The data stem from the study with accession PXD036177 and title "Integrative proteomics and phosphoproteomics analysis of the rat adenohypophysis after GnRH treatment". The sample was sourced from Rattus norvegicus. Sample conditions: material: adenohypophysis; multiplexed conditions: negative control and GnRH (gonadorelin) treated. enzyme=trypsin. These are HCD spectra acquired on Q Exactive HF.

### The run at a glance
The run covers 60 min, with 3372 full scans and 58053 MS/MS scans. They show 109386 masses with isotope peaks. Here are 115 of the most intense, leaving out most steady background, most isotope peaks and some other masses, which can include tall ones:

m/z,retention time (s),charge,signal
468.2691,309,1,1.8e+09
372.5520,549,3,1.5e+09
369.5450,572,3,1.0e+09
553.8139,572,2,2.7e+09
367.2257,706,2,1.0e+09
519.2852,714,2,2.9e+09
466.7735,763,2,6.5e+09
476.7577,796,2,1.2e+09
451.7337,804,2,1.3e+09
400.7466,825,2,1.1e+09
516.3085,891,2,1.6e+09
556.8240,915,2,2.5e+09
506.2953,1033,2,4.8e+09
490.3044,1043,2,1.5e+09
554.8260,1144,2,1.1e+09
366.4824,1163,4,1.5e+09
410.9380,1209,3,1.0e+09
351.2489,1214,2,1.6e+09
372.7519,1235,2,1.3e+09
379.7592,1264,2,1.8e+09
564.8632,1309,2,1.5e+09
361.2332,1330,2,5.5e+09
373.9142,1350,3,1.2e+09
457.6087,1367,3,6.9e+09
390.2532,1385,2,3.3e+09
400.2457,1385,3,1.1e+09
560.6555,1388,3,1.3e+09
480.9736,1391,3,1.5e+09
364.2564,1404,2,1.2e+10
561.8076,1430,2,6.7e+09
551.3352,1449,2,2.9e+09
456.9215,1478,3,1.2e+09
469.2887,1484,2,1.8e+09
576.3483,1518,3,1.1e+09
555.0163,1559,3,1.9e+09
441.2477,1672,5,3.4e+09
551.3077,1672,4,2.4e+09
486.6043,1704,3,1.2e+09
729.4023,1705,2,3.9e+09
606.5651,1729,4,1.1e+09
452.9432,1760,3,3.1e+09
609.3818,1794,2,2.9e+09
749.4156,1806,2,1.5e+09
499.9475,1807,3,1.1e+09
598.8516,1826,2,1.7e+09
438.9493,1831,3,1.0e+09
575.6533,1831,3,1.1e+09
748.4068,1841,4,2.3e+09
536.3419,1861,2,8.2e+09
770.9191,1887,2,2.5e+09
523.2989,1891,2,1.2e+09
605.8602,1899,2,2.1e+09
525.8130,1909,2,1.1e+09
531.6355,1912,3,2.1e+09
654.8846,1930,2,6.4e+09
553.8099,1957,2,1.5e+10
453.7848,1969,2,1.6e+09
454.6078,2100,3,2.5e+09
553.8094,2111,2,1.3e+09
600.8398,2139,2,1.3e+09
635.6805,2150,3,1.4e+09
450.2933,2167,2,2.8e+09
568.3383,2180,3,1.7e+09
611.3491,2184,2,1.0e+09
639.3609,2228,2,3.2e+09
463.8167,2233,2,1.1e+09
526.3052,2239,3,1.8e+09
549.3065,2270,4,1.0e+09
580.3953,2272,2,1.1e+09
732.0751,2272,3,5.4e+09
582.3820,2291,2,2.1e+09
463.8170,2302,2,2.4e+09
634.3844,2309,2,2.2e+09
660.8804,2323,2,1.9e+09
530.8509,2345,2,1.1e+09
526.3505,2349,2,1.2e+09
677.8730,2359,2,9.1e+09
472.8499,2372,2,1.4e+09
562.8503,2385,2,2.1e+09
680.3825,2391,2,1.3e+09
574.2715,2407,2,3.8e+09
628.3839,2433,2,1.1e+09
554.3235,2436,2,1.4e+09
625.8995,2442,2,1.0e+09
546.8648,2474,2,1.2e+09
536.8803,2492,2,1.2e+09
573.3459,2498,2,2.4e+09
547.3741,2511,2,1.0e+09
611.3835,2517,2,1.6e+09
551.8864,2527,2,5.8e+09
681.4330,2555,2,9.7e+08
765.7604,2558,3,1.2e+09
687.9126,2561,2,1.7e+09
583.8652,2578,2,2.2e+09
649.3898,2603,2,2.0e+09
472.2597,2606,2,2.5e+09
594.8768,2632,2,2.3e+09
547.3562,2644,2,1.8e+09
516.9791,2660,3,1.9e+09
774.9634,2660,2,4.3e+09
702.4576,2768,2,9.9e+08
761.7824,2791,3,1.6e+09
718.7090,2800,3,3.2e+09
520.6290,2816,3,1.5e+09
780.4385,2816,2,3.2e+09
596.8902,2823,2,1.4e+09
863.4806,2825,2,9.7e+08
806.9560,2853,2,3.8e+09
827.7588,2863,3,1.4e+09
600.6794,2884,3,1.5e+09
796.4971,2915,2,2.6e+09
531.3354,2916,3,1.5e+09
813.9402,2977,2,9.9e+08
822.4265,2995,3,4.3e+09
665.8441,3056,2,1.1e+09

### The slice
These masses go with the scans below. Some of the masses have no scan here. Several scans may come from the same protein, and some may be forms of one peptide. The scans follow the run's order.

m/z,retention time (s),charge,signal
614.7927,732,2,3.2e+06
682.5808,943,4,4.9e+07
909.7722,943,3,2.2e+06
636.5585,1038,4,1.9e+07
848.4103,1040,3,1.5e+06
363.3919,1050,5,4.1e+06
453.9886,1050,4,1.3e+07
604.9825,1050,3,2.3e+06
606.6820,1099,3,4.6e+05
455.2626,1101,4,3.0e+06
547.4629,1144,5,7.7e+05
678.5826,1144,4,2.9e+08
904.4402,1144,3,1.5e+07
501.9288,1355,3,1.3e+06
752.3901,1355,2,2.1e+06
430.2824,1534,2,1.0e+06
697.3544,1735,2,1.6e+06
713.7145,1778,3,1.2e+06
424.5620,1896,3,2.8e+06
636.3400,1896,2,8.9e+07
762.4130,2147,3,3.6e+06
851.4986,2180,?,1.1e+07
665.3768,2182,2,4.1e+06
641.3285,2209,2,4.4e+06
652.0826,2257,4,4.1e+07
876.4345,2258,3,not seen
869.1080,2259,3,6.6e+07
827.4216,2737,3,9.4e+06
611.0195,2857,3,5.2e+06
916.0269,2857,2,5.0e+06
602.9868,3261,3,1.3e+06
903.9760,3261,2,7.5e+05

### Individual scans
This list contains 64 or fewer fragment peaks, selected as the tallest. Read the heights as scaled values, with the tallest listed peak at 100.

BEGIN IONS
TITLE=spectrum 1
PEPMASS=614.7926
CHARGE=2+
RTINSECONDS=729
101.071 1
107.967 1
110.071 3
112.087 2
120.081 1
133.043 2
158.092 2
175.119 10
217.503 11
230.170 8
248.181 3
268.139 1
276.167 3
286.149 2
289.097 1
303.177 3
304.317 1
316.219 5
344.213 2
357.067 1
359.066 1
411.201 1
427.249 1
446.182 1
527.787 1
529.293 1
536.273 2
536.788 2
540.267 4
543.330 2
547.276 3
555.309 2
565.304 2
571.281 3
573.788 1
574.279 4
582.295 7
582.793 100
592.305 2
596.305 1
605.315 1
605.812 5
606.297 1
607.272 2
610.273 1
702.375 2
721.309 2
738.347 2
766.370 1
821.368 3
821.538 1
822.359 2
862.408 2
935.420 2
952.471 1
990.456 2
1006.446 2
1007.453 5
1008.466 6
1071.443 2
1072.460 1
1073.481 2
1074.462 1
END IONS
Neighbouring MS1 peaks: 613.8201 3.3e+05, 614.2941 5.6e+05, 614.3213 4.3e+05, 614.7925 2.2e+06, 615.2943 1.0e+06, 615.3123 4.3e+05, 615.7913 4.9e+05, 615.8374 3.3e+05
Assignment: (tmt)-NM(ox)QFC(cam)QR, probability 90%
Matched peaks:
* 582.79 = prec-CH4SO(2+)
* 175.12 = y1
* 230.17 = whole tag
* 316.22 = a1
* 303.18 = y2
* 821.37 = y6-CH4SO
* 702.38 = b4-CH4SO
* 133.04 = immonium C(cam)
* 286.15 = y2-NH3
* 158.09 = y1-NH3
* 344.21 = b1
* 112.09 = immonium R-NH3
* 555.31 = b3-CH4SO
* 721.31 = y5-NH3
* 862.41 = b5-CH4SO
* 738.35 = y5
* 766.37 = b4
* 101.07 = immonium Q
* 610.27 = y4
* 120.08 = immonium F
* 427.25 = b2-CH4SO
* 446.18 = y3-NH3

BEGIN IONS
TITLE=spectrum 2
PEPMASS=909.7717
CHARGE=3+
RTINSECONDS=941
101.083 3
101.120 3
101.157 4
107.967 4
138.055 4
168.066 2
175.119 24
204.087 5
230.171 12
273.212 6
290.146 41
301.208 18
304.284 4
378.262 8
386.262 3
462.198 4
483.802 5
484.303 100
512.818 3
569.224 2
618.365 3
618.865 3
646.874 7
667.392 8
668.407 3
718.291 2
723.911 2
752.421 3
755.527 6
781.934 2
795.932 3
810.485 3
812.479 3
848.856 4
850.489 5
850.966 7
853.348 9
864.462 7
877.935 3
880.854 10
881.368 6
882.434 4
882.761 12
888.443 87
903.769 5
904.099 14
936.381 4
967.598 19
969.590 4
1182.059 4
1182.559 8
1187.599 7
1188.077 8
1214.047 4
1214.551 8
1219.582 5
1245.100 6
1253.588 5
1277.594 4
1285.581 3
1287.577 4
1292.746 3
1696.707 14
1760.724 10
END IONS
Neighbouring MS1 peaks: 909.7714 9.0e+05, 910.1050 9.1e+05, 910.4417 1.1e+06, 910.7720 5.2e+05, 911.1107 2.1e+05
Assignment: (tmt)-APK(tmt)PDGPGGGPGGSHM(ox)GGNYGDDR, probability 99%
Matched peaks:
* 484.30 = b5(2+)
* 888.44 = prec-CH4SO(3+)
* 290.15 = y2
* 175.12 = y1
* 967.60 = b5
* 301.21 = b1
* 1696.71 = y19-CH4SO
* 904.10 = prec-NH3(3+)
* 230.17 = whole tag
* 1760.72 = y19
* 880.85 = y19(2+)
* 853.35 = y8
* 1182.56 = y23-CH4SO(2+) iso1
* 378.26 = b3(2+)
* 1214.55 = y23(2+) iso1
* 864.46 = b15(2+)
* 646.87 = b10(2+)
* 273.21 = a1
* 755.53 = b3
* 903.77 = prec-H2O(3+)
* 1219.58 = b22(2+)
* 936.38 = y9-CH4SO
* 848.86 = y19-CH4SO(2+)
* 1182.06 = y23-CH4SO(2+)
* 462.20 = y4
* 1214.05 = y23(2+)
* 618.87 = b9(2+) iso1
* 512.82 = b6(2+)
* 1292.75 = b10
* 752.42 = b13(2+)
* 795.93 = b14(2+)
* 618.37 = b9(2+)
* 718.29 = y14(2+)
* 569.22 = y10(2+)
* 723.91 = b12(2+)

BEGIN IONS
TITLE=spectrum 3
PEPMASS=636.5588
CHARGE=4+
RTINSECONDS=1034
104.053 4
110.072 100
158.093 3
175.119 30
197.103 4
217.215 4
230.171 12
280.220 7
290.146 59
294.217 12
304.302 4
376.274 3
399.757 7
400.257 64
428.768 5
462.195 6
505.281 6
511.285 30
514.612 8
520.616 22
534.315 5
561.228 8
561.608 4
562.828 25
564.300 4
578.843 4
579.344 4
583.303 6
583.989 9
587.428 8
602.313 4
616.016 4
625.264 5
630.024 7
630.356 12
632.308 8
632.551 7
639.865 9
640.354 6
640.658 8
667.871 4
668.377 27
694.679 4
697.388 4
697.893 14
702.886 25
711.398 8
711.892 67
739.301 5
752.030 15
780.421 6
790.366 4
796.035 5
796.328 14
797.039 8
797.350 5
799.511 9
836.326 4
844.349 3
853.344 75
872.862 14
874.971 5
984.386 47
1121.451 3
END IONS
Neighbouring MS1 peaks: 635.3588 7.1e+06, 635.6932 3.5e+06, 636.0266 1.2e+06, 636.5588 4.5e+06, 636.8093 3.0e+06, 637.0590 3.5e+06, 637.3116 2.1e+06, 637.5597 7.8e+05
Relative to scan 2, this peptide measures about 184.09 Da lighter. Shared peaks include that scan's y1, y2, y4 and y8.
Assignment: (tmt)-K(tmt)PDGPGGGPGGSHMGGNYGDDR, probability 99%
Matched peaks:
* 110.07 = immonium H
* 853.34 = y8
* 711.89 = b12(2+)
* 400.26 = b3(2+)
* 290.15 = y2
* 984.39 = y9
* 175.12 = y1
* 668.38 = b11(2+)
* 702.89 = b12-H2O(2+)
* 562.83 = b8(2+)
* 520.62 = b13(3+)
* 752.03 = b20(3+)
* 872.86 = y19(2+)
* 796.33 = y7
* 294.22 = b1(2+)
* 230.17 = whole tag
* 799.51 = b3
* 639.87 = b10(2+)
* 587.43 = b1
* 561.23 = y10(2+)
* 632.31 = prec-NH3(4+)
* 462.20 = y4
* 780.42 = b13(2+)
* 583.30 = b15(3+)
* 534.32 = b7(2+)
* 428.77 = b4(2+)
* 739.30 = y6
* 625.26 = y5
* 836.33 = y8-NH3
* 790.37 = b21(3+)
* 602.31 = b16(3+)
* 104.05 = immonium M
* 564.30 = b14(3+)
* 694.68 = b18(3+)
* 844.35 = y18(2+)
* 158.09 = y1-NH3
* 1121.45 = y10

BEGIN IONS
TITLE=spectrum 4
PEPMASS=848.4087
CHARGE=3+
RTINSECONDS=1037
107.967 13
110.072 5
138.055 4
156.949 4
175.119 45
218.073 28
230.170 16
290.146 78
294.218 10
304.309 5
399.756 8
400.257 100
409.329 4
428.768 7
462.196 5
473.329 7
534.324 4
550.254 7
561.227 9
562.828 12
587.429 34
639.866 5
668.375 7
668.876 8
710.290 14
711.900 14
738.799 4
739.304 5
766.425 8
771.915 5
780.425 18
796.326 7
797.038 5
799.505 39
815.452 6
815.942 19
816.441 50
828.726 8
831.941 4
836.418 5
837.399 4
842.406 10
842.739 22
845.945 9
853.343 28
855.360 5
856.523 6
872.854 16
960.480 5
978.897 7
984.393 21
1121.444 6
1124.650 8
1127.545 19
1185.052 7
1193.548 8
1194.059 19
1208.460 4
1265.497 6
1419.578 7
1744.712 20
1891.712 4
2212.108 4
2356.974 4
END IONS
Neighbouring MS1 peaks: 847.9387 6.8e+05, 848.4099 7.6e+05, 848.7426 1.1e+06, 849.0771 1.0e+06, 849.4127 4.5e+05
Same neutral mass as scan 3, at another charge and at about the same time. Shared peaks include scan 3's y4, y6, y7, y8, y9, y10, y10(2+) and y19(2+).
Assignment: (tmt)-K(tmt)PDGPGGGPGGSHMGGNYGDDR, probability 99%
Matched peaks:
* 400.26 = b3(2+)
* 290.15 = y2
* 175.12 = y1
* 799.51 = b3
* 587.43 = b1
* 853.34 = y8
* 842.74 = prec-NH3(3+)
* 984.39 = y9
* 1744.71 = y19
* 1127.55 = b20(2+)
* 780.43 = b13(2+)
* 230.17 = whole tag
* 872.85 = y19(2+)
* 710.29 = y14(2+)
* 711.90 = b12(2+)
* 562.83 = b8(2+)
* 294.22 = b1(2+)
* 842.41 = prec-H2O(3+)
* 561.23 = y10(2+)
* 845.95 = b14(2+)
* 668.88 = b11(2+) iso1
* 1124.65 = b8
* 1185.05 = b21(2+)
* 978.90 = y21(2+)
* 796.33 = y7
* 668.38 = b11(2+)
* 428.77 = b4(2+)
* 1419.58 = y14
* 856.52 = b4
* 1265.50 = y12
* 1121.44 = y10
* 739.30 = y6
* 639.87 = b10(2+)
* 462.20 = y4
* 771.92 = b13-NH3(2+)
* 110.07 = immonium H
* 738.80 = y15(2+)
* 534.32 = b7(2+)
* 1208.46 = y11

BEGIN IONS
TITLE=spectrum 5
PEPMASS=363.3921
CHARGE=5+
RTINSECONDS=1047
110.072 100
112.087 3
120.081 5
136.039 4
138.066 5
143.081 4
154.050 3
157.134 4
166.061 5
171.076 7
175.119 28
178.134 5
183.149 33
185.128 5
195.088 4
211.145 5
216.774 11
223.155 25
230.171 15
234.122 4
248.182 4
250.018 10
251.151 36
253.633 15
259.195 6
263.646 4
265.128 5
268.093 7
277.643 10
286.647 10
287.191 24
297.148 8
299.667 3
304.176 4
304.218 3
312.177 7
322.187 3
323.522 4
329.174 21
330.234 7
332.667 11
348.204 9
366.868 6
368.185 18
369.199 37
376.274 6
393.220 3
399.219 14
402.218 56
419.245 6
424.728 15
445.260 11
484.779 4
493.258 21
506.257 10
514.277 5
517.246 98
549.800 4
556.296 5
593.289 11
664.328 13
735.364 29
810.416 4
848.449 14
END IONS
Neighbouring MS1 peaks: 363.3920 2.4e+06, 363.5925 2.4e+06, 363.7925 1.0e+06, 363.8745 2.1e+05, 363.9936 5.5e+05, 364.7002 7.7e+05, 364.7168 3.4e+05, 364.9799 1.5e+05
Assignment: (tmt)-GDDTPLHLAASHGHR, probability 99%
Matched peaks:
* 110.07 = immonium H
* 517.25 = b3
* 402.22 = b2
* 369.20 = y3
* 251.15 = int LH
* 183.15 = int PL-CO
* 735.36 = y7
* 175.12 = y1
* 223.16 = int LH-CO
* 287.19 = b1
* 493.26 = y9(2+)
* 329.17 = y9(3+)
* 368.19 = y7(2+)
* 424.73 = y8(2+)
* 230.17 = whole tag
* 253.63 = y4(2+)
* 848.45 = y8
* 399.22 = y11(3+)
* 664.33 = y6
* 593.29 = y5
* 332.67 = y6(2+)
* 506.26 = y4
* 348.20 = int PLH
* 297.15 = y5(2+)
* 312.18 = y2
* 366.87 = y10(3+)
* 259.20 = a1
* 185.13 = int LA
* 211.15 = int PL
* 195.09 = int HG
* 549.80 = y10(2+)
* 810.42 = b6-H2O
* 143.08 = int AA
* 157.13 = int LA-CO
* 112.09 = immonium R-NH3
* 322.19 = int HLA

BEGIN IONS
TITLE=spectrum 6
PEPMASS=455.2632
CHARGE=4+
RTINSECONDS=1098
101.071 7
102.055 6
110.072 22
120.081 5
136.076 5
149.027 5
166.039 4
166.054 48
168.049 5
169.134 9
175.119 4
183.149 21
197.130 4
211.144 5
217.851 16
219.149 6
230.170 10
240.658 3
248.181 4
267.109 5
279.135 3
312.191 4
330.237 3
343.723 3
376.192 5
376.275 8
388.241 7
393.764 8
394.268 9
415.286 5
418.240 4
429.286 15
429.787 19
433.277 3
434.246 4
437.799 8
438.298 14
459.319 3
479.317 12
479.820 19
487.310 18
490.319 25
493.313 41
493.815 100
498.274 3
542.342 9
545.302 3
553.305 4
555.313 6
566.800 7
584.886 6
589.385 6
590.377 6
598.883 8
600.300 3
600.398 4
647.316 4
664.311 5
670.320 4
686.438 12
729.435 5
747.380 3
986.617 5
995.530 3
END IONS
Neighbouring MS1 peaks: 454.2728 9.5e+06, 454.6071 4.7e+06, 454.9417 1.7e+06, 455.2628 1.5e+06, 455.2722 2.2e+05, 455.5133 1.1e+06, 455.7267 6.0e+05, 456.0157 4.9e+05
Assignment: (tmt)-TGVIEHEHPVNK(tmt), probability 99%
Matched peaks:
* 490.32 = y2
* 110.07 = immonium H
* 487.31 = b3
* 686.44 = y4
* 230.17 = whole tag
* 376.28 = y1
* 388.24 = b2
* 566.80 = b8(2+)
* 589.39 = y3
* 102.06 = immonium E
* 729.44 = b5
* 600.40 = b4
* 459.32 = a3
* 545.30 = y7(2+)
* 995.53 = b7
* 343.72 = y4(2+)
* 498.27 = b7(2+)

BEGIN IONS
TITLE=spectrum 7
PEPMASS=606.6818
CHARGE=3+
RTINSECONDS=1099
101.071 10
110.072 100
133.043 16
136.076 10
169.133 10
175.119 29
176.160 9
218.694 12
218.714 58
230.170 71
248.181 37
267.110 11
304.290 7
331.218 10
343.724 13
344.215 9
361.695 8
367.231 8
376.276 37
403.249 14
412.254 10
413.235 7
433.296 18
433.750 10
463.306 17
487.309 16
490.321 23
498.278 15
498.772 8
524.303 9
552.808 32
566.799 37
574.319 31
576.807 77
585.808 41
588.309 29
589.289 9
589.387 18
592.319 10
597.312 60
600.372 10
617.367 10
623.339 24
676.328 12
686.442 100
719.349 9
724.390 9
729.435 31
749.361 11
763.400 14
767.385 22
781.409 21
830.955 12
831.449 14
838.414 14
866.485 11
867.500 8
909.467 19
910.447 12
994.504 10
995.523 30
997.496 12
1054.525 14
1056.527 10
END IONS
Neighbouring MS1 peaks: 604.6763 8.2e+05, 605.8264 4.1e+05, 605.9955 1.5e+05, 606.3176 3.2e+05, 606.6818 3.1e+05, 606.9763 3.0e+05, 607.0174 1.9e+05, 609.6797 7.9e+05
The same neutral mass as scan 6, at another charge and at about the same time. The peaks in common include scan 6's b5, b7(2+), b8(2+), y1, y2, y3, y4 and y4(2+).
Assignment: (tmt)-TGVIEHEHPVNK(tmt), probability 99%
Matched peaks:
* 686.44 = y4
* 110.07 = immonium H
* 230.17 = whole tag
* 376.28 = y1
* 566.80 = b8(2+)
* 729.44 = b5
* 490.32 = y2
* 589.39 = y3
* 487.31 = b3
* 498.28 = b7(2+)
* 343.72 = y4(2+)
* 866.49 = b6
* 331.22 = b1
* 412.25 = y5(2+)
* 433.75 = b6(2+)

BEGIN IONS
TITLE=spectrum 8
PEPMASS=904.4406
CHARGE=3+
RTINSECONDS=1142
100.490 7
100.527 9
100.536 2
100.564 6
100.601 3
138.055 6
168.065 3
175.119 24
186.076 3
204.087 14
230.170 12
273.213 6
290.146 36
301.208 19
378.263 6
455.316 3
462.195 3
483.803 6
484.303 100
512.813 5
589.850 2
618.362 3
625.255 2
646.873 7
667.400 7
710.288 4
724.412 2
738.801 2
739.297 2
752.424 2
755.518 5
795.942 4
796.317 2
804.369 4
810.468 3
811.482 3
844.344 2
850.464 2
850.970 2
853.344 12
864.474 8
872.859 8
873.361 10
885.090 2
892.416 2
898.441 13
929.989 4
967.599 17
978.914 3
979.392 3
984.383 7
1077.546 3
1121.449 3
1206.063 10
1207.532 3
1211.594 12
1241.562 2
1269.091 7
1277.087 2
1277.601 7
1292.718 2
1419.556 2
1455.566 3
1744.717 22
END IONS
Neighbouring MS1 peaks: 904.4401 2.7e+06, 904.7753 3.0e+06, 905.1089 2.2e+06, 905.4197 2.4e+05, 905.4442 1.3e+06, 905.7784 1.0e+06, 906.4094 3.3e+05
Compared with scan 2, this peptide measures about 15.99 Da lighter. The peaks in common include scan 2's b10(2+), b13(2+), b14(2+), b15(2+), y1, y2, y4 and y8. Shifted by that mass, divided by the ion's charge: scan 2's b22(2+) to 1211.59, y14(2+) to 710.29, y19 to 1744.72, y19(2+) to 872.86, y23(2+) to 1206.06.
Assignment: (tmt)-APK(tmt)PDGPGGGPGGSHMGGNYGDDR, probability 99%
Matched peaks:
* 484.30 = b5(2+)
* 290.15 = y2
* 175.12 = y1
* 1744.72 = y19
* 301.21 = b1
* 967.60 = b5
* 898.44 = prec-H2O(3+)
* 1211.59 = b22(2+)
* 853.34 = y8
* 230.17 = whole tag
* 873.36 = y19(2+) iso1
* 1206.06 = y23(2+)
* 872.86 = y19(2+)
* 864.47 = b15(2+)
* 984.38 = y9
* 667.40 = int PK(tmt)PD
* 1269.09 = b23(2+)
* 646.87 = b10(2+)
* 273.21 = a1
* 378.26 = b3(2+)
* 755.52 = b3
* 512.81 = b6(2+)
* 710.29 = y14(2+)
* 795.94 = b14(2+)
* 929.99 = b16(2+)
* 804.37 = y23(3+)
* 1121.45 = y10
* 618.36 = b9(2+)
* 455.32 = int PK(tmt)
* 462.20 = y4
* 739.30 = y6
* 752.42 = b13(2+)
* 844.34 = y18(2+)
* 589.85 = b8(2+)
* 738.80 = y15(2+)
* 796.32 = y7
* 625.26 = y5

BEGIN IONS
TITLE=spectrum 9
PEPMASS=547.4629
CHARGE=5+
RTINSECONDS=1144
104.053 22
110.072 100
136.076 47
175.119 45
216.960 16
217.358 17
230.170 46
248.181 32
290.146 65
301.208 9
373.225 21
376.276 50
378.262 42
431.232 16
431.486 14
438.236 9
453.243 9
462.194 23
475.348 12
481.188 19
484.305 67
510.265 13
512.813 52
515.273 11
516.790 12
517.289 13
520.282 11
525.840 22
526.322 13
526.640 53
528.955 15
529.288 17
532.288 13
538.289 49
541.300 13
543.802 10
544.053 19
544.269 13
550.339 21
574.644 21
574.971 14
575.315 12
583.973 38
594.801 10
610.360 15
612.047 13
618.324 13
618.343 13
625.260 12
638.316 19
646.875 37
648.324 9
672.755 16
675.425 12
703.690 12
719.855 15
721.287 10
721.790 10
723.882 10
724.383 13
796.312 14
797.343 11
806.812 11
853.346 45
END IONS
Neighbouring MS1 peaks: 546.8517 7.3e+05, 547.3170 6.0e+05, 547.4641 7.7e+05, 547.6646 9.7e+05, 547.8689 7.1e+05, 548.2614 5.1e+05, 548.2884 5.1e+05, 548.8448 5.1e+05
Assignment: unknown

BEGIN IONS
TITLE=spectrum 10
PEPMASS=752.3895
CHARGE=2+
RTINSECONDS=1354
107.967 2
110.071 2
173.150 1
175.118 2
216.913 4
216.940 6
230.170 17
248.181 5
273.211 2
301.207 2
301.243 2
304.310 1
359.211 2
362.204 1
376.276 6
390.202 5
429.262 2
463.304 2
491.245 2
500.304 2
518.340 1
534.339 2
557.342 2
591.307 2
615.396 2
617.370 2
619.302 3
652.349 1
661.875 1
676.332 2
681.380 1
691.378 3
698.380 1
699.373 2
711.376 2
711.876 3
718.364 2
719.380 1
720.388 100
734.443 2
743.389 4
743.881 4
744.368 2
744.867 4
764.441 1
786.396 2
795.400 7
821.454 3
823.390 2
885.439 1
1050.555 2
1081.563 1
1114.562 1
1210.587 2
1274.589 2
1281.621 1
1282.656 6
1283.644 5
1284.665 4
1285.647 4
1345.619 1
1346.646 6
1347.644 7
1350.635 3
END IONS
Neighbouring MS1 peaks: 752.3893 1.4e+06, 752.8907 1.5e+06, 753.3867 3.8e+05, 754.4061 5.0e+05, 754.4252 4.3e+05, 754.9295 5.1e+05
Assignment: (tmt)-C(cam)TQGFM(ox)ASK(tmt), probability 90%
Matched peaks:
* 720.39 = prec-CH4SO(2+)
* 230.17 = whole tag
* 795.40 = a5
* 376.28 = y1
* 390.20 = b1
* 743.88 = prec-NH3(2+)
* 743.39 = prec-H2O(2+)
* 619.30 = b3
* 534.34 = y3
* 463.30 = y2
* 491.25 = b2
* 823.39 = b5
* 591.31 = a3
* 676.33 = b4
* 764.44 = y5-CH4SO
* 681.38 = y4
* 362.20 = a1
* 1114.56 = y8

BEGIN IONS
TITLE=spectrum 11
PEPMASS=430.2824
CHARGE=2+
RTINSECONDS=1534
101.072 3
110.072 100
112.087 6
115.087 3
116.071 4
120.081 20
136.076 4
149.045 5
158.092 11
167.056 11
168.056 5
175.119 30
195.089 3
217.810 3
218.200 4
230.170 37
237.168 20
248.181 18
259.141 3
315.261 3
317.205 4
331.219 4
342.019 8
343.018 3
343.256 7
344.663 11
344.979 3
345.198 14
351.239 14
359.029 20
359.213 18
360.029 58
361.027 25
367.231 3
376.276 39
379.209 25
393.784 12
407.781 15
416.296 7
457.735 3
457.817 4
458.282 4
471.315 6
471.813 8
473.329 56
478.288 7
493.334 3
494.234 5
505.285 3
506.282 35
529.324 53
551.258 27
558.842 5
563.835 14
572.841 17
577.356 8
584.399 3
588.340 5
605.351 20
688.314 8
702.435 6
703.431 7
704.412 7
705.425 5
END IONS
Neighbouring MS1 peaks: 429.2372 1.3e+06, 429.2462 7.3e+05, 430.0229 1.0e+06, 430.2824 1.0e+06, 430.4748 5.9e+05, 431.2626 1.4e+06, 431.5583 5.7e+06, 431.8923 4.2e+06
Assignment: not identified

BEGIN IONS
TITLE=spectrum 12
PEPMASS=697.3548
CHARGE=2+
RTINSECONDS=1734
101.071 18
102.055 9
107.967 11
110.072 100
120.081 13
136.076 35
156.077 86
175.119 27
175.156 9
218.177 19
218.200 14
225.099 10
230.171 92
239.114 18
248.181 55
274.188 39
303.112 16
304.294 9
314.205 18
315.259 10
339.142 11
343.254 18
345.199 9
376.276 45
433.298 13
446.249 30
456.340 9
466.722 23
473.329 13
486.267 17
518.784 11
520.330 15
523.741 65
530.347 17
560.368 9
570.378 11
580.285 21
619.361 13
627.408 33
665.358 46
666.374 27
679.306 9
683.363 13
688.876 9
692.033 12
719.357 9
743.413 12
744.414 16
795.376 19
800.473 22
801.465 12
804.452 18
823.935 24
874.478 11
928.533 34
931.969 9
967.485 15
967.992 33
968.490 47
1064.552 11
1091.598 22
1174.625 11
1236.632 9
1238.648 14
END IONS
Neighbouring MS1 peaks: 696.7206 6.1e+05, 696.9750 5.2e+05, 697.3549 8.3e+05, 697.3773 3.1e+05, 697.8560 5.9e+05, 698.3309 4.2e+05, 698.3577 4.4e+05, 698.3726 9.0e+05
Assignment: (tmt)-IINTEQYM(ox)H, probability 99%
Matched peaks:
* 110.07 = immonium H
* 230.17 = whole tag
* 156.08 = y1
* 665.36 = prec-CH4SO(2+)
* 136.08 = immonium Y
* 928.53 = b6
* 800.47 = b5
* 1091.60 = b7
* 343.25 = b1
* 239.11 = y2-CH4SO
* 101.07 = immonium Q
* 303.11 = y2
* 570.38 = b3
* 1174.63 = b8-CH4SO
* 315.26 = a1
* 102.06 = immonium E
* 456.34 = b2

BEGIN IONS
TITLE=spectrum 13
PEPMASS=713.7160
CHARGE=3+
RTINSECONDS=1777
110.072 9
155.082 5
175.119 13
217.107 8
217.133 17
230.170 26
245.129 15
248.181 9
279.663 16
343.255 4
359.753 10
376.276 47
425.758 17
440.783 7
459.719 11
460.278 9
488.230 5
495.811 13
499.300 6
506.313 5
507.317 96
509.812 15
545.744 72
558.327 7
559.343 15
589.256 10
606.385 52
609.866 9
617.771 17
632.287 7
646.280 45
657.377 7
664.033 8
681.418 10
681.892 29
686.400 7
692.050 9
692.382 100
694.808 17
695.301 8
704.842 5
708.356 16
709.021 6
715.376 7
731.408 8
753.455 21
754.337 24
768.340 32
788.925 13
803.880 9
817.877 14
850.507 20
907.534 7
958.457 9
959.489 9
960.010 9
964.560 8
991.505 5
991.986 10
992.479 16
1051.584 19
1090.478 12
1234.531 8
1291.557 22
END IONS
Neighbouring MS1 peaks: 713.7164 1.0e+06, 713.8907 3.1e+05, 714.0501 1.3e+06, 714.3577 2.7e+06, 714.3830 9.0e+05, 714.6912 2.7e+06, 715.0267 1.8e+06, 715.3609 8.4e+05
Assignment: (tmt)-K(tmt)NW(diox)VVTGADDM(ox)QIR, probability 40%
Matched peaks:
* 692.38 = prec-CH4SO(3+)
* 768.34 = y13-NH3(2+)
* 230.17 = whole tag
* 559.34 = b5(2+)
* 509.81 = b4(2+)
* 788.93 = b10(2+)
* 175.12 = y1
* 460.28 = b3(2+)
* 609.87 = b6(2+)
* 958.46 = y9-CH4SO
* 731.41 = b9(2+)
* 499.30 = y4-CH4SO

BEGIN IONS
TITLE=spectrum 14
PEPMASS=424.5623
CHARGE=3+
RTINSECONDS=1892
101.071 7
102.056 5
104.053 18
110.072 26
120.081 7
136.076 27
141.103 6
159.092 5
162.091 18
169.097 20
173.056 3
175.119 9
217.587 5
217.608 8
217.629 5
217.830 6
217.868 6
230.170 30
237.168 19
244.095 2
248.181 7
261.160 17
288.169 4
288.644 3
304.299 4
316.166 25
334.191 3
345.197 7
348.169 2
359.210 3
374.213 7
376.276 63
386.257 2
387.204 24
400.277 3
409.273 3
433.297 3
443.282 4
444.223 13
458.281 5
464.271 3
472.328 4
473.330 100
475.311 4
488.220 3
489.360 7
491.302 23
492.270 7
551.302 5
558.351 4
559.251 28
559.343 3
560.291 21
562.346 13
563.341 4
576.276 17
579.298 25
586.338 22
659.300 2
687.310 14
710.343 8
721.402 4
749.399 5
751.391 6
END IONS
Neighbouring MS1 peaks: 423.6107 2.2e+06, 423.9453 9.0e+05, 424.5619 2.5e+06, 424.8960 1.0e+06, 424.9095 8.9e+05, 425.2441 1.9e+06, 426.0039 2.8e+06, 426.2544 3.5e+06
Assignment: (tmt)-DFSMADK(tmt), probability 98%
Matched peaks:
* 376.28 = y1
* 230.17 = whole tag
* 579.30 = b3
* 491.30 = y2
* 104.05 = immonium M
* 562.35 = y3
* 710.34 = b4
* 345.20 = b1
* 492.27 = b2
* 120.08 = immonium F
* 551.30 = a3
* 464.27 = a2

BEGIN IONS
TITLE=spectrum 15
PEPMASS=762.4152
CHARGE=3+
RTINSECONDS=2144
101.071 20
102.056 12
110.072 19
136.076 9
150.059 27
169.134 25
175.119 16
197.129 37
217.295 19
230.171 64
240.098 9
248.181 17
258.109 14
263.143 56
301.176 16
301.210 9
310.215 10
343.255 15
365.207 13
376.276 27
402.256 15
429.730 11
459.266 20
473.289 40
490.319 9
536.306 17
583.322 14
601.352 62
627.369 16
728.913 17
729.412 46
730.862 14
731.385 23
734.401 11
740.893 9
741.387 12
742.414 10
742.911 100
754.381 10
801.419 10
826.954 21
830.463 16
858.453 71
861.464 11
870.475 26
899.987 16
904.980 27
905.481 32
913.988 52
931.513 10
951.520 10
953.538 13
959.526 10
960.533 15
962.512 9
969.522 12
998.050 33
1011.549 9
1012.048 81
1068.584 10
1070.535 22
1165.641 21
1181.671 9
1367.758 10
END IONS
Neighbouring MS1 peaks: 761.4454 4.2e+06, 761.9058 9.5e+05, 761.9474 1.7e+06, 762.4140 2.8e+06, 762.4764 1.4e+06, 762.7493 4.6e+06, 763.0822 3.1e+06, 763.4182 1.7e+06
Assignment: (tmt)-ATAQQEPDGK(tmt)PASSPVIM, probability 99%
Matched peaks:
* 742.91 = b10(2+)
* 1012.05 = b16(2+)
* 858.45 = b6
* 230.17 = whole tag
* 601.35 = b4
* 263.14 = y2
* 913.99 = b14(2+)
* 729.41 = b5
* 473.29 = b3
* 197.13 = int PV
* 905.48 = b14-NH3(2+)
* 150.06 = y1
* 904.98 = b14-H2O(2+)
* 870.48 = b13(2+)
* 169.13 = int PV-CO
* 1070.54 = b8
* 826.95 = b12(2+)
* 101.07 = immonium Q
* 459.27 = y4
* 627.37 = int PDGK(tmt)
* 830.46 = a6
* 402.26 = b2
* 258.11 = int QE
* 102.06 = immonium E
* 734.40 = b10-NH3(2+)
* 861.46 = b13-H2O(2+)
* 801.42 = y8
* 310.22 = int PVI
* 1068.58 = b17(2+)
* 240.10 = int QE-H2O
* 962.51 = b15(2+)
* 301.21 = b1

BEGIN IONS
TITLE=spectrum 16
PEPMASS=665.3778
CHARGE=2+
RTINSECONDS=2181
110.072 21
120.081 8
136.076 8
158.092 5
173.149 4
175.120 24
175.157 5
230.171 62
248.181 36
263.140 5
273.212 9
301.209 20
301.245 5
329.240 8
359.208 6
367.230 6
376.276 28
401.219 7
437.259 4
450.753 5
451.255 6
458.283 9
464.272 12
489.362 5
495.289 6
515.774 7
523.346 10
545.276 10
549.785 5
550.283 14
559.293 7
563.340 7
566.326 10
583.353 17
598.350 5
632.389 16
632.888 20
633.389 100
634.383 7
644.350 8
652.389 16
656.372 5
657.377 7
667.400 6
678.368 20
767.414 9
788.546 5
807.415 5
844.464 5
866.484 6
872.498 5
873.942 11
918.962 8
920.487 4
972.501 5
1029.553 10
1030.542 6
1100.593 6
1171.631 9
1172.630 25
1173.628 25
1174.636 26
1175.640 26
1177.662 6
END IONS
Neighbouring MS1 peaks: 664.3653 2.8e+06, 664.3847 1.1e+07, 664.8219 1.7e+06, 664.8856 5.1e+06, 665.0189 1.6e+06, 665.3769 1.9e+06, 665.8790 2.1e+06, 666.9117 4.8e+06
Assignment: (tmt)-AYVDEFK(tmt), probability 99%
Matched peaks:
* 230.17 = whole tag
* 376.28 = y1
* 678.37 = b4
* 301.21 = b1
* 652.39 = y3
* 464.27 = b2
* 1029.55 = y6
* 523.35 = y2
* 767.41 = y4
* 273.21 = a1
* 120.08 = immonium F
* 136.08 = immonium Y
* 634.38 = y3-H2O
* 563.34 = b3
* 866.48 = y5
* 807.42 = b5
* 656.37 = prec-H2O(2+)

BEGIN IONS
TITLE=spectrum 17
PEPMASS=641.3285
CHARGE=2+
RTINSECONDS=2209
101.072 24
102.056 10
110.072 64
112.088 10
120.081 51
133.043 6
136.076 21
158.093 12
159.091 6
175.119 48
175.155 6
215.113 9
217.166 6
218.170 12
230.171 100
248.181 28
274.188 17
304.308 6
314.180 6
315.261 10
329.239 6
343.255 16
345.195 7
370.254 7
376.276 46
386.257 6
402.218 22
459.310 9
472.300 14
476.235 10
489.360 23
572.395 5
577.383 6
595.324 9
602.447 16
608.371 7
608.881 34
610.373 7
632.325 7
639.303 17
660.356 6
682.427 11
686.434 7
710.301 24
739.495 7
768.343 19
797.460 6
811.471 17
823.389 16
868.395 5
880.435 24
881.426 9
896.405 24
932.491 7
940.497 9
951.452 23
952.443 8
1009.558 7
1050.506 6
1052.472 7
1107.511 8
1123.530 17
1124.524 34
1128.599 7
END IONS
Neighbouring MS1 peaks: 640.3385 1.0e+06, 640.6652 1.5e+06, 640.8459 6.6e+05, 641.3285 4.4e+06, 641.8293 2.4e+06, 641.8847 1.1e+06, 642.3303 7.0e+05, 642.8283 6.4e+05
Assignment: none found

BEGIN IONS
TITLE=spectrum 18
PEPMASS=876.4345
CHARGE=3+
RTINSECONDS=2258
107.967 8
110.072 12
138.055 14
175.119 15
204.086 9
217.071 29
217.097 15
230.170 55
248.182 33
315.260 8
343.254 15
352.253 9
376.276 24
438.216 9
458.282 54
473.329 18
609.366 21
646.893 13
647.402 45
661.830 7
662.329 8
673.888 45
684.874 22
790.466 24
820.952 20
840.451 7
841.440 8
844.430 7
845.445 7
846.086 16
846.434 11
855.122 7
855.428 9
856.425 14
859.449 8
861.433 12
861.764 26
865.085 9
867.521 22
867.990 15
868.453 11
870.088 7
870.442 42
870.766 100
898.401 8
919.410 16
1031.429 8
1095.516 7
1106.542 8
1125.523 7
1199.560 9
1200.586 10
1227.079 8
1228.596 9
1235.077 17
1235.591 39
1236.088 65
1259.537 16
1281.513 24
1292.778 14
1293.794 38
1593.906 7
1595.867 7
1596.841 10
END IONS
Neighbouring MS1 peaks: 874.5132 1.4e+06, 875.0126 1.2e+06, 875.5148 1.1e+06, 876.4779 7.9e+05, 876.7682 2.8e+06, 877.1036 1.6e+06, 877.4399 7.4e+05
Assignment: (tmt)-GEYC(cam)YELDETAVRPGYPK(tmt) with a sodium ion in place of a proton (+21.982 Da); the site is not settled, probability 40%
Matched peaks:
* 870.77 = prec-NH3(3+)
* 230.17 = whole tag
* 673.89 = y10(2+)
* 870.44 = prec-H2O(3+)
* 1281.51 = b8
* 790.47 = y5
* 376.28 = y1
* 609.37 = y9(2+)
* 473.33 = y2
* 919.41 = b13(2+)
* 1596.84 = y12
* 1031.43 = b6
* 1106.54 = y16(2+)

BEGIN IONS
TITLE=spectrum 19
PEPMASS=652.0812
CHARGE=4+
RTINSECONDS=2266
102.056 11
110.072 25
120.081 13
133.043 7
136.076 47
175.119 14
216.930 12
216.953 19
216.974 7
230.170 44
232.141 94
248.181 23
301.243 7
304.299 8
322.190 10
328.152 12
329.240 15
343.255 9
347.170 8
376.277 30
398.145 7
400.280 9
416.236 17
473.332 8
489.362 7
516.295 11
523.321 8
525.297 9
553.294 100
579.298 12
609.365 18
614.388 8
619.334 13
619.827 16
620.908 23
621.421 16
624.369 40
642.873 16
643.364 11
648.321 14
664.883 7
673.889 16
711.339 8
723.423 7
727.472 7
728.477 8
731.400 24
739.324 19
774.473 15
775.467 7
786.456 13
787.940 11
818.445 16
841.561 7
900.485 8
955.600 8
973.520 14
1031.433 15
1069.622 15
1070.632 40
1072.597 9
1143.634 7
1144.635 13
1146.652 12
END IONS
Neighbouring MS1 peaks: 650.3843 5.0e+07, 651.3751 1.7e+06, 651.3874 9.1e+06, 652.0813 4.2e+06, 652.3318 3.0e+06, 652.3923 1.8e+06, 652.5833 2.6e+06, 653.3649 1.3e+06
Assignment: (tmt)-GEYC(cam)YELDETAVRPGYPK(tmt), probability 99%
Matched peaks:
* 136.08 = immonium Y
* 230.17 = whole tag
* 376.28 = y1
* 731.40 = y11(2+)
* 739.32 = b4
* 609.37 = y9(2+)
* 416.24 = b2
* 673.89 = y10(2+)
* 1031.43 = b6
* 579.30 = b3
* 787.94 = y12(2+)
* 102.06 = immonium E
* 711.34 = a4
* 523.32 = y7(2+)
* 473.33 = y2
* 133.04 = immonium C(cam)
* 664.88 = y10-H2O(2+)

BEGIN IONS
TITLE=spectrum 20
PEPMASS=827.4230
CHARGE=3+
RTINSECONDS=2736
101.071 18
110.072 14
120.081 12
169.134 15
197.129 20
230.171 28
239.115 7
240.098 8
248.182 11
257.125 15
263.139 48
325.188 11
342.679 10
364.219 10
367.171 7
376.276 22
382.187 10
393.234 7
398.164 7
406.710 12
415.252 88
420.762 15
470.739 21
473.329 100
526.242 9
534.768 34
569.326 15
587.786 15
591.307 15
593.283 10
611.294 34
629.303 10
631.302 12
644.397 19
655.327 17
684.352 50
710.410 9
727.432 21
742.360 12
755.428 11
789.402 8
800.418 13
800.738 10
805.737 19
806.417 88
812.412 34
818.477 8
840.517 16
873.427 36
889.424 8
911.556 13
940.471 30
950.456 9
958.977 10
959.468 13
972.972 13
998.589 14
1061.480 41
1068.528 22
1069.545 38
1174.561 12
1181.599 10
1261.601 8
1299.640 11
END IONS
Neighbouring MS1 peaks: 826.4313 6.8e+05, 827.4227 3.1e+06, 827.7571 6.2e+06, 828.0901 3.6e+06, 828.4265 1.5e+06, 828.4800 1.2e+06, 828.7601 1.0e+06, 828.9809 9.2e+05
Assignment: (tmt)-GQPGDQQQLTEPVPFHTQPF, probability 99%
Matched peaks:
* 415.25 = b2
* 684.35 = b5
* 263.14 = y2
* 1069.55 = y9
* 873.43 = y7
* 812.41 = b6
* 611.29 = y5-H2O
* 940.47 = b7
* 230.17 = whole tag
* 1068.53 = b8
* 101.07 = immonium Q
* 569.33 = b4
* 110.07 = immonium H
* 120.08 = immonium F
* 1299.64 = y11
* 629.30 = y5
* 382.19 = int PFH
* 398.16 = int QPGD
* 367.17 = int HTQ

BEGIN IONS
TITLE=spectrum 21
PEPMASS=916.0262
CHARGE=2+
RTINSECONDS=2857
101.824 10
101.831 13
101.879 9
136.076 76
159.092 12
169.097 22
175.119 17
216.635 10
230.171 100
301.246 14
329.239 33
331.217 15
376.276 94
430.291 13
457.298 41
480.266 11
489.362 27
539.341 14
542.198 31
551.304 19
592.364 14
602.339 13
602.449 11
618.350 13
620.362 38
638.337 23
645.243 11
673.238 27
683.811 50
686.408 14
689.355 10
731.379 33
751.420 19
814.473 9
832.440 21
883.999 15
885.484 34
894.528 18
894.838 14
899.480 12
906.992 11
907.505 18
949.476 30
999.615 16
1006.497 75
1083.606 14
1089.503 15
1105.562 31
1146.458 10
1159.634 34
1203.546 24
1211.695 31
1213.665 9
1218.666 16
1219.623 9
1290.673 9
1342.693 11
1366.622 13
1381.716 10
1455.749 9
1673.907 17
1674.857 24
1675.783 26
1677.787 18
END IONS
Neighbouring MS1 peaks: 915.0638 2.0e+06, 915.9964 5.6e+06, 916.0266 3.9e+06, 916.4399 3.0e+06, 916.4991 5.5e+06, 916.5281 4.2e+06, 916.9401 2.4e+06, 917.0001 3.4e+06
Assignment: (tmt)-VQYPDYYAIIK(tmt), probability 99%
Matched peaks:
* 230.17 = whole tag
* 376.28 = y1
* 136.08 = immonium Y
* 457.30 = b2
* 620.36 = b3
* 329.24 = b1
* 1211.70 = y8
* 489.36 = y2
* 832.44 = b5
* 907.51 = prec-NH3(2+)
* 999.62 = y6
* 301.25 = a1
* 592.36 = a3
* 1342.69 = b9
* 602.45 = y3

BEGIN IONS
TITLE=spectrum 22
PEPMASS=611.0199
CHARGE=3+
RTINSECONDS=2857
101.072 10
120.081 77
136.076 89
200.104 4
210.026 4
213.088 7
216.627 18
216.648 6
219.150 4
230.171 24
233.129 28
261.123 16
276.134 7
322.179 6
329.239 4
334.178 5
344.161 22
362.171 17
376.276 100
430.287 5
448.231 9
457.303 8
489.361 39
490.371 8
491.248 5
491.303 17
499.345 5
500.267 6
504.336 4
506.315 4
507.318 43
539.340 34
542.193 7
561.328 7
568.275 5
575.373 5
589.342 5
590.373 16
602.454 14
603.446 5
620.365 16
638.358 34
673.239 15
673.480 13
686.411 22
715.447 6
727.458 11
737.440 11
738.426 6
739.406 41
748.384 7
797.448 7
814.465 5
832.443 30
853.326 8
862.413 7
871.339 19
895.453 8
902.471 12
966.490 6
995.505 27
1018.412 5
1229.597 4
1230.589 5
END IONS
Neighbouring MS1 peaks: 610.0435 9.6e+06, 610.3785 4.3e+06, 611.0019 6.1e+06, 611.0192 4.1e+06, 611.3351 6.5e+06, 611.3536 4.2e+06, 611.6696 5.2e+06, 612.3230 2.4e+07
The same neutral mass as scan 21, in a different charge state and at about the same time. Recurring here: scan 21's b1, b2, b3, b5, y1 and y2.
Assignment: (tmt)-VQYPDYYAIIK(tmt), probability 99%
Matched peaks:
* 376.28 = y1
* 136.08 = immonium Y
* 489.36 = y2
* 832.44 = b5
* 995.51 = b6
* 230.17 = whole tag
* 620.37 = b3
* 673.48 = y4
* 101.07 = immonium Q
* 457.30 = b2
* 1229.60 = b8
* 329.24 = b1

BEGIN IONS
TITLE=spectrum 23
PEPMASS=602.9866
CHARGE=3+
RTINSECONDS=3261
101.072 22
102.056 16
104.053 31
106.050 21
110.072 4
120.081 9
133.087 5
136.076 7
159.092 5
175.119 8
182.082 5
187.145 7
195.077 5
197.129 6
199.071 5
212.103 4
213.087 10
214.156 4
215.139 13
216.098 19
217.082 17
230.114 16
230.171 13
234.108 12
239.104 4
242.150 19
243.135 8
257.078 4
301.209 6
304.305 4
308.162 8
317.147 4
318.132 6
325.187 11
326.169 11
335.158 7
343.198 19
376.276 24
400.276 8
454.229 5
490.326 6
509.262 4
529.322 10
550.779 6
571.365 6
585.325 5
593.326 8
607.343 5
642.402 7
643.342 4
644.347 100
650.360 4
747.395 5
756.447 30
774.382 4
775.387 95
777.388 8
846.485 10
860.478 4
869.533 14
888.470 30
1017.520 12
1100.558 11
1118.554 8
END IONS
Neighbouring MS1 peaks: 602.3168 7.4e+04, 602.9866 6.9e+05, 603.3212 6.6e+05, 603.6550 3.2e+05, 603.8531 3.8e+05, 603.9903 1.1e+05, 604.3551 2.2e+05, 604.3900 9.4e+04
Assignment: (tmt)-AVEDMLETLQITQS, probability 99%
Matched peaks:
* 644.35 = b4
* 775.39 = b5
* 104.05 = immonium M
* 888.47 = b6
* 101.07 = immonium Q
* 106.05 = y1
* 343.20 = int TLQ
* 216.10 = y2-H2O
* 242.15 = int LQ
* 217.08 = y2-NH3
* 102.06 = immonium E
* 230.11 = int TQ
* 230.17 = whole tag
* 215.14 = int TL
* 1017.52 = b7
* 234.11 = y2
* 325.19 = int TLQ-H2O
* 1100.56 = b8-H2O
* 529.32 = b3
* 243.14 = int LE
* 400.28 = b2
* 1118.55 = b8
* 187.15 = int TL-CO
* 335.16 = y3
* 318.13 = y3-NH3
* 301.21 = b1
* 197.13 = int TL-H2O
* 747.40 = a5
* 317.15 = y3-H2O
* 214.16 = int LQ-CO
* 212.10 = int TQ-H2O
* 860.48 = a6

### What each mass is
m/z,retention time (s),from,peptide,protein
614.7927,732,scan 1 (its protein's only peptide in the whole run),(tmt)-NM(ox)QFC(cam)QR,Cdh1 (rests on one peptide)
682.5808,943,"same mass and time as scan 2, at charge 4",(tmt)-APK(tmt)PDGPGGGPGGSHM(ox)GGNYGDDR,Fus
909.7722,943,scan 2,(tmt)-APK(tmt)PDGPGGGPGGSHM(ox)GGNYGDDR,Fus
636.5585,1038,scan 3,(tmt)-K(tmt)PDGPGGGPGGSHMGGNYGDDR,Fus
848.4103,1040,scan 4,(tmt)-K(tmt)PDGPGGGPGGSHMGGNYGDDR,Fus
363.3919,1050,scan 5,(tmt)-GDDTPLHLAASHGHR,Ilk
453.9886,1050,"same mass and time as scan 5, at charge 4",(tmt)-GDDTPLHLAASHGHR,Ilk
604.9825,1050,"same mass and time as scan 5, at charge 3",(tmt)-GDDTPLHLAASHGHR,Ilk
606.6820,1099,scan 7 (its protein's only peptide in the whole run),(tmt)-TGVIEHEHPVNK(tmt),Dab2 (rests on one peptide)
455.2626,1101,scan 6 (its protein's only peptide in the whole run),(tmt)-TGVIEHEHPVNK(tmt),Dab2 (rests on one peptide)
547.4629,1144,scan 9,unknown,-
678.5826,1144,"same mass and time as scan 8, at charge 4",(tmt)-APK(tmt)PDGPGGGPGGSHMGGNYGDDR,Fus
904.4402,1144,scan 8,(tmt)-APK(tmt)PDGPGGGPGGSHMGGNYGDDR,Fus
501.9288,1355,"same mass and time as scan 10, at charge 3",(tmt)-C(cam)TQGFM(ox)ASK(tmt),Vtn
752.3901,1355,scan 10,(tmt)-C(cam)TQGFM(ox)ASK(tmt),Vtn
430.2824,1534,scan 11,unknown,-
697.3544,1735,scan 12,(tmt)-IINTEQYM(ox)H,Protein polybromo-1 (A6KG07)
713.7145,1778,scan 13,(tmt)-K(tmt)NW(diox)VVTGADDM(ox)QIR (only a guess),"Copb2, if the peptide is right"
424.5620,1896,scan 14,(tmt)-DFSMADK(tmt),Copb2
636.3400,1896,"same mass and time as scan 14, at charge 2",(tmt)-DFSMADK(tmt),Copb2
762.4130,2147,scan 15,(tmt)-ATAQQEPDGK(tmt)PASSPVIM,Copb2
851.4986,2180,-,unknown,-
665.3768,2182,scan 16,(tmt)-AYVDEFK(tmt),Rnpep
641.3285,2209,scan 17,unknown,-
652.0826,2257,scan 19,(tmt)-GEYC(cam)YELDETAVRPGYPK(tmt),Vtn
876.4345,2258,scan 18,"(tmt)-GEYC(cam)YELDETAVRPGYPK(tmt), carrying a sodium ion in place of a proton (+21.982 Da) at an undetermined site (only a guess)","Vtn, if the peptide is right"
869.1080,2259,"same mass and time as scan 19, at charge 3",(tmt)-GEYC(cam)YELDETAVRPGYPK(tmt),Vtn
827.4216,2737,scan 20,(tmt)-GQPGDQQQLTEPVPFHTQPF,Rnpep
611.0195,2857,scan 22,(tmt)-VQYPDYYAIIK(tmt),Protein polybromo-1 (A6KG07)
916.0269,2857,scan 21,(tmt)-VQYPDYYAIIK(tmt),Protein polybromo-1 (A6KG07)
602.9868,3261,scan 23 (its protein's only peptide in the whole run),(tmt)-AVEDMLETLQITQS,Emc2 (rests on one peptide)
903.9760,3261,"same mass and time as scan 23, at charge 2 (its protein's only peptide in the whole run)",(tmt)-AVEDMLETLQITQS,Emc2 (rests on one peptide)

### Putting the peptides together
- Scans 2, 3, 4 and 8: 2 peptides of RNA-binding protein FUS (Fus, F7FDP3). These scans cover residues 442-465 of its 518 residues.
- Scans 10 and 19: 2 peptides of Aa1018 (Vtn, Q7TQ11). These scans cover residues 28-36 and 184-201 of its 490 residues. Scan 18 may belong here too.
- Scans 12, 21 and 22: 2 peptides of Protein polybromo-1 (rCG_42310, A6KG07). These scans cover residues 215-225 and 1762-1770 of its 1894 residues.
- Scans 14 and 15: 2 peptides of Coatomer subunit beta' (Copb2, O35142). These scans cover residues 602-608 and 847-864 of its 905 residues. Scan 13 may belong here too.
- Scans 16 and 20: 2 peptides of Aminopeptidase B (Rnpep, O09175). These scans cover residues 96-115 and 440-446 of its 650 residues.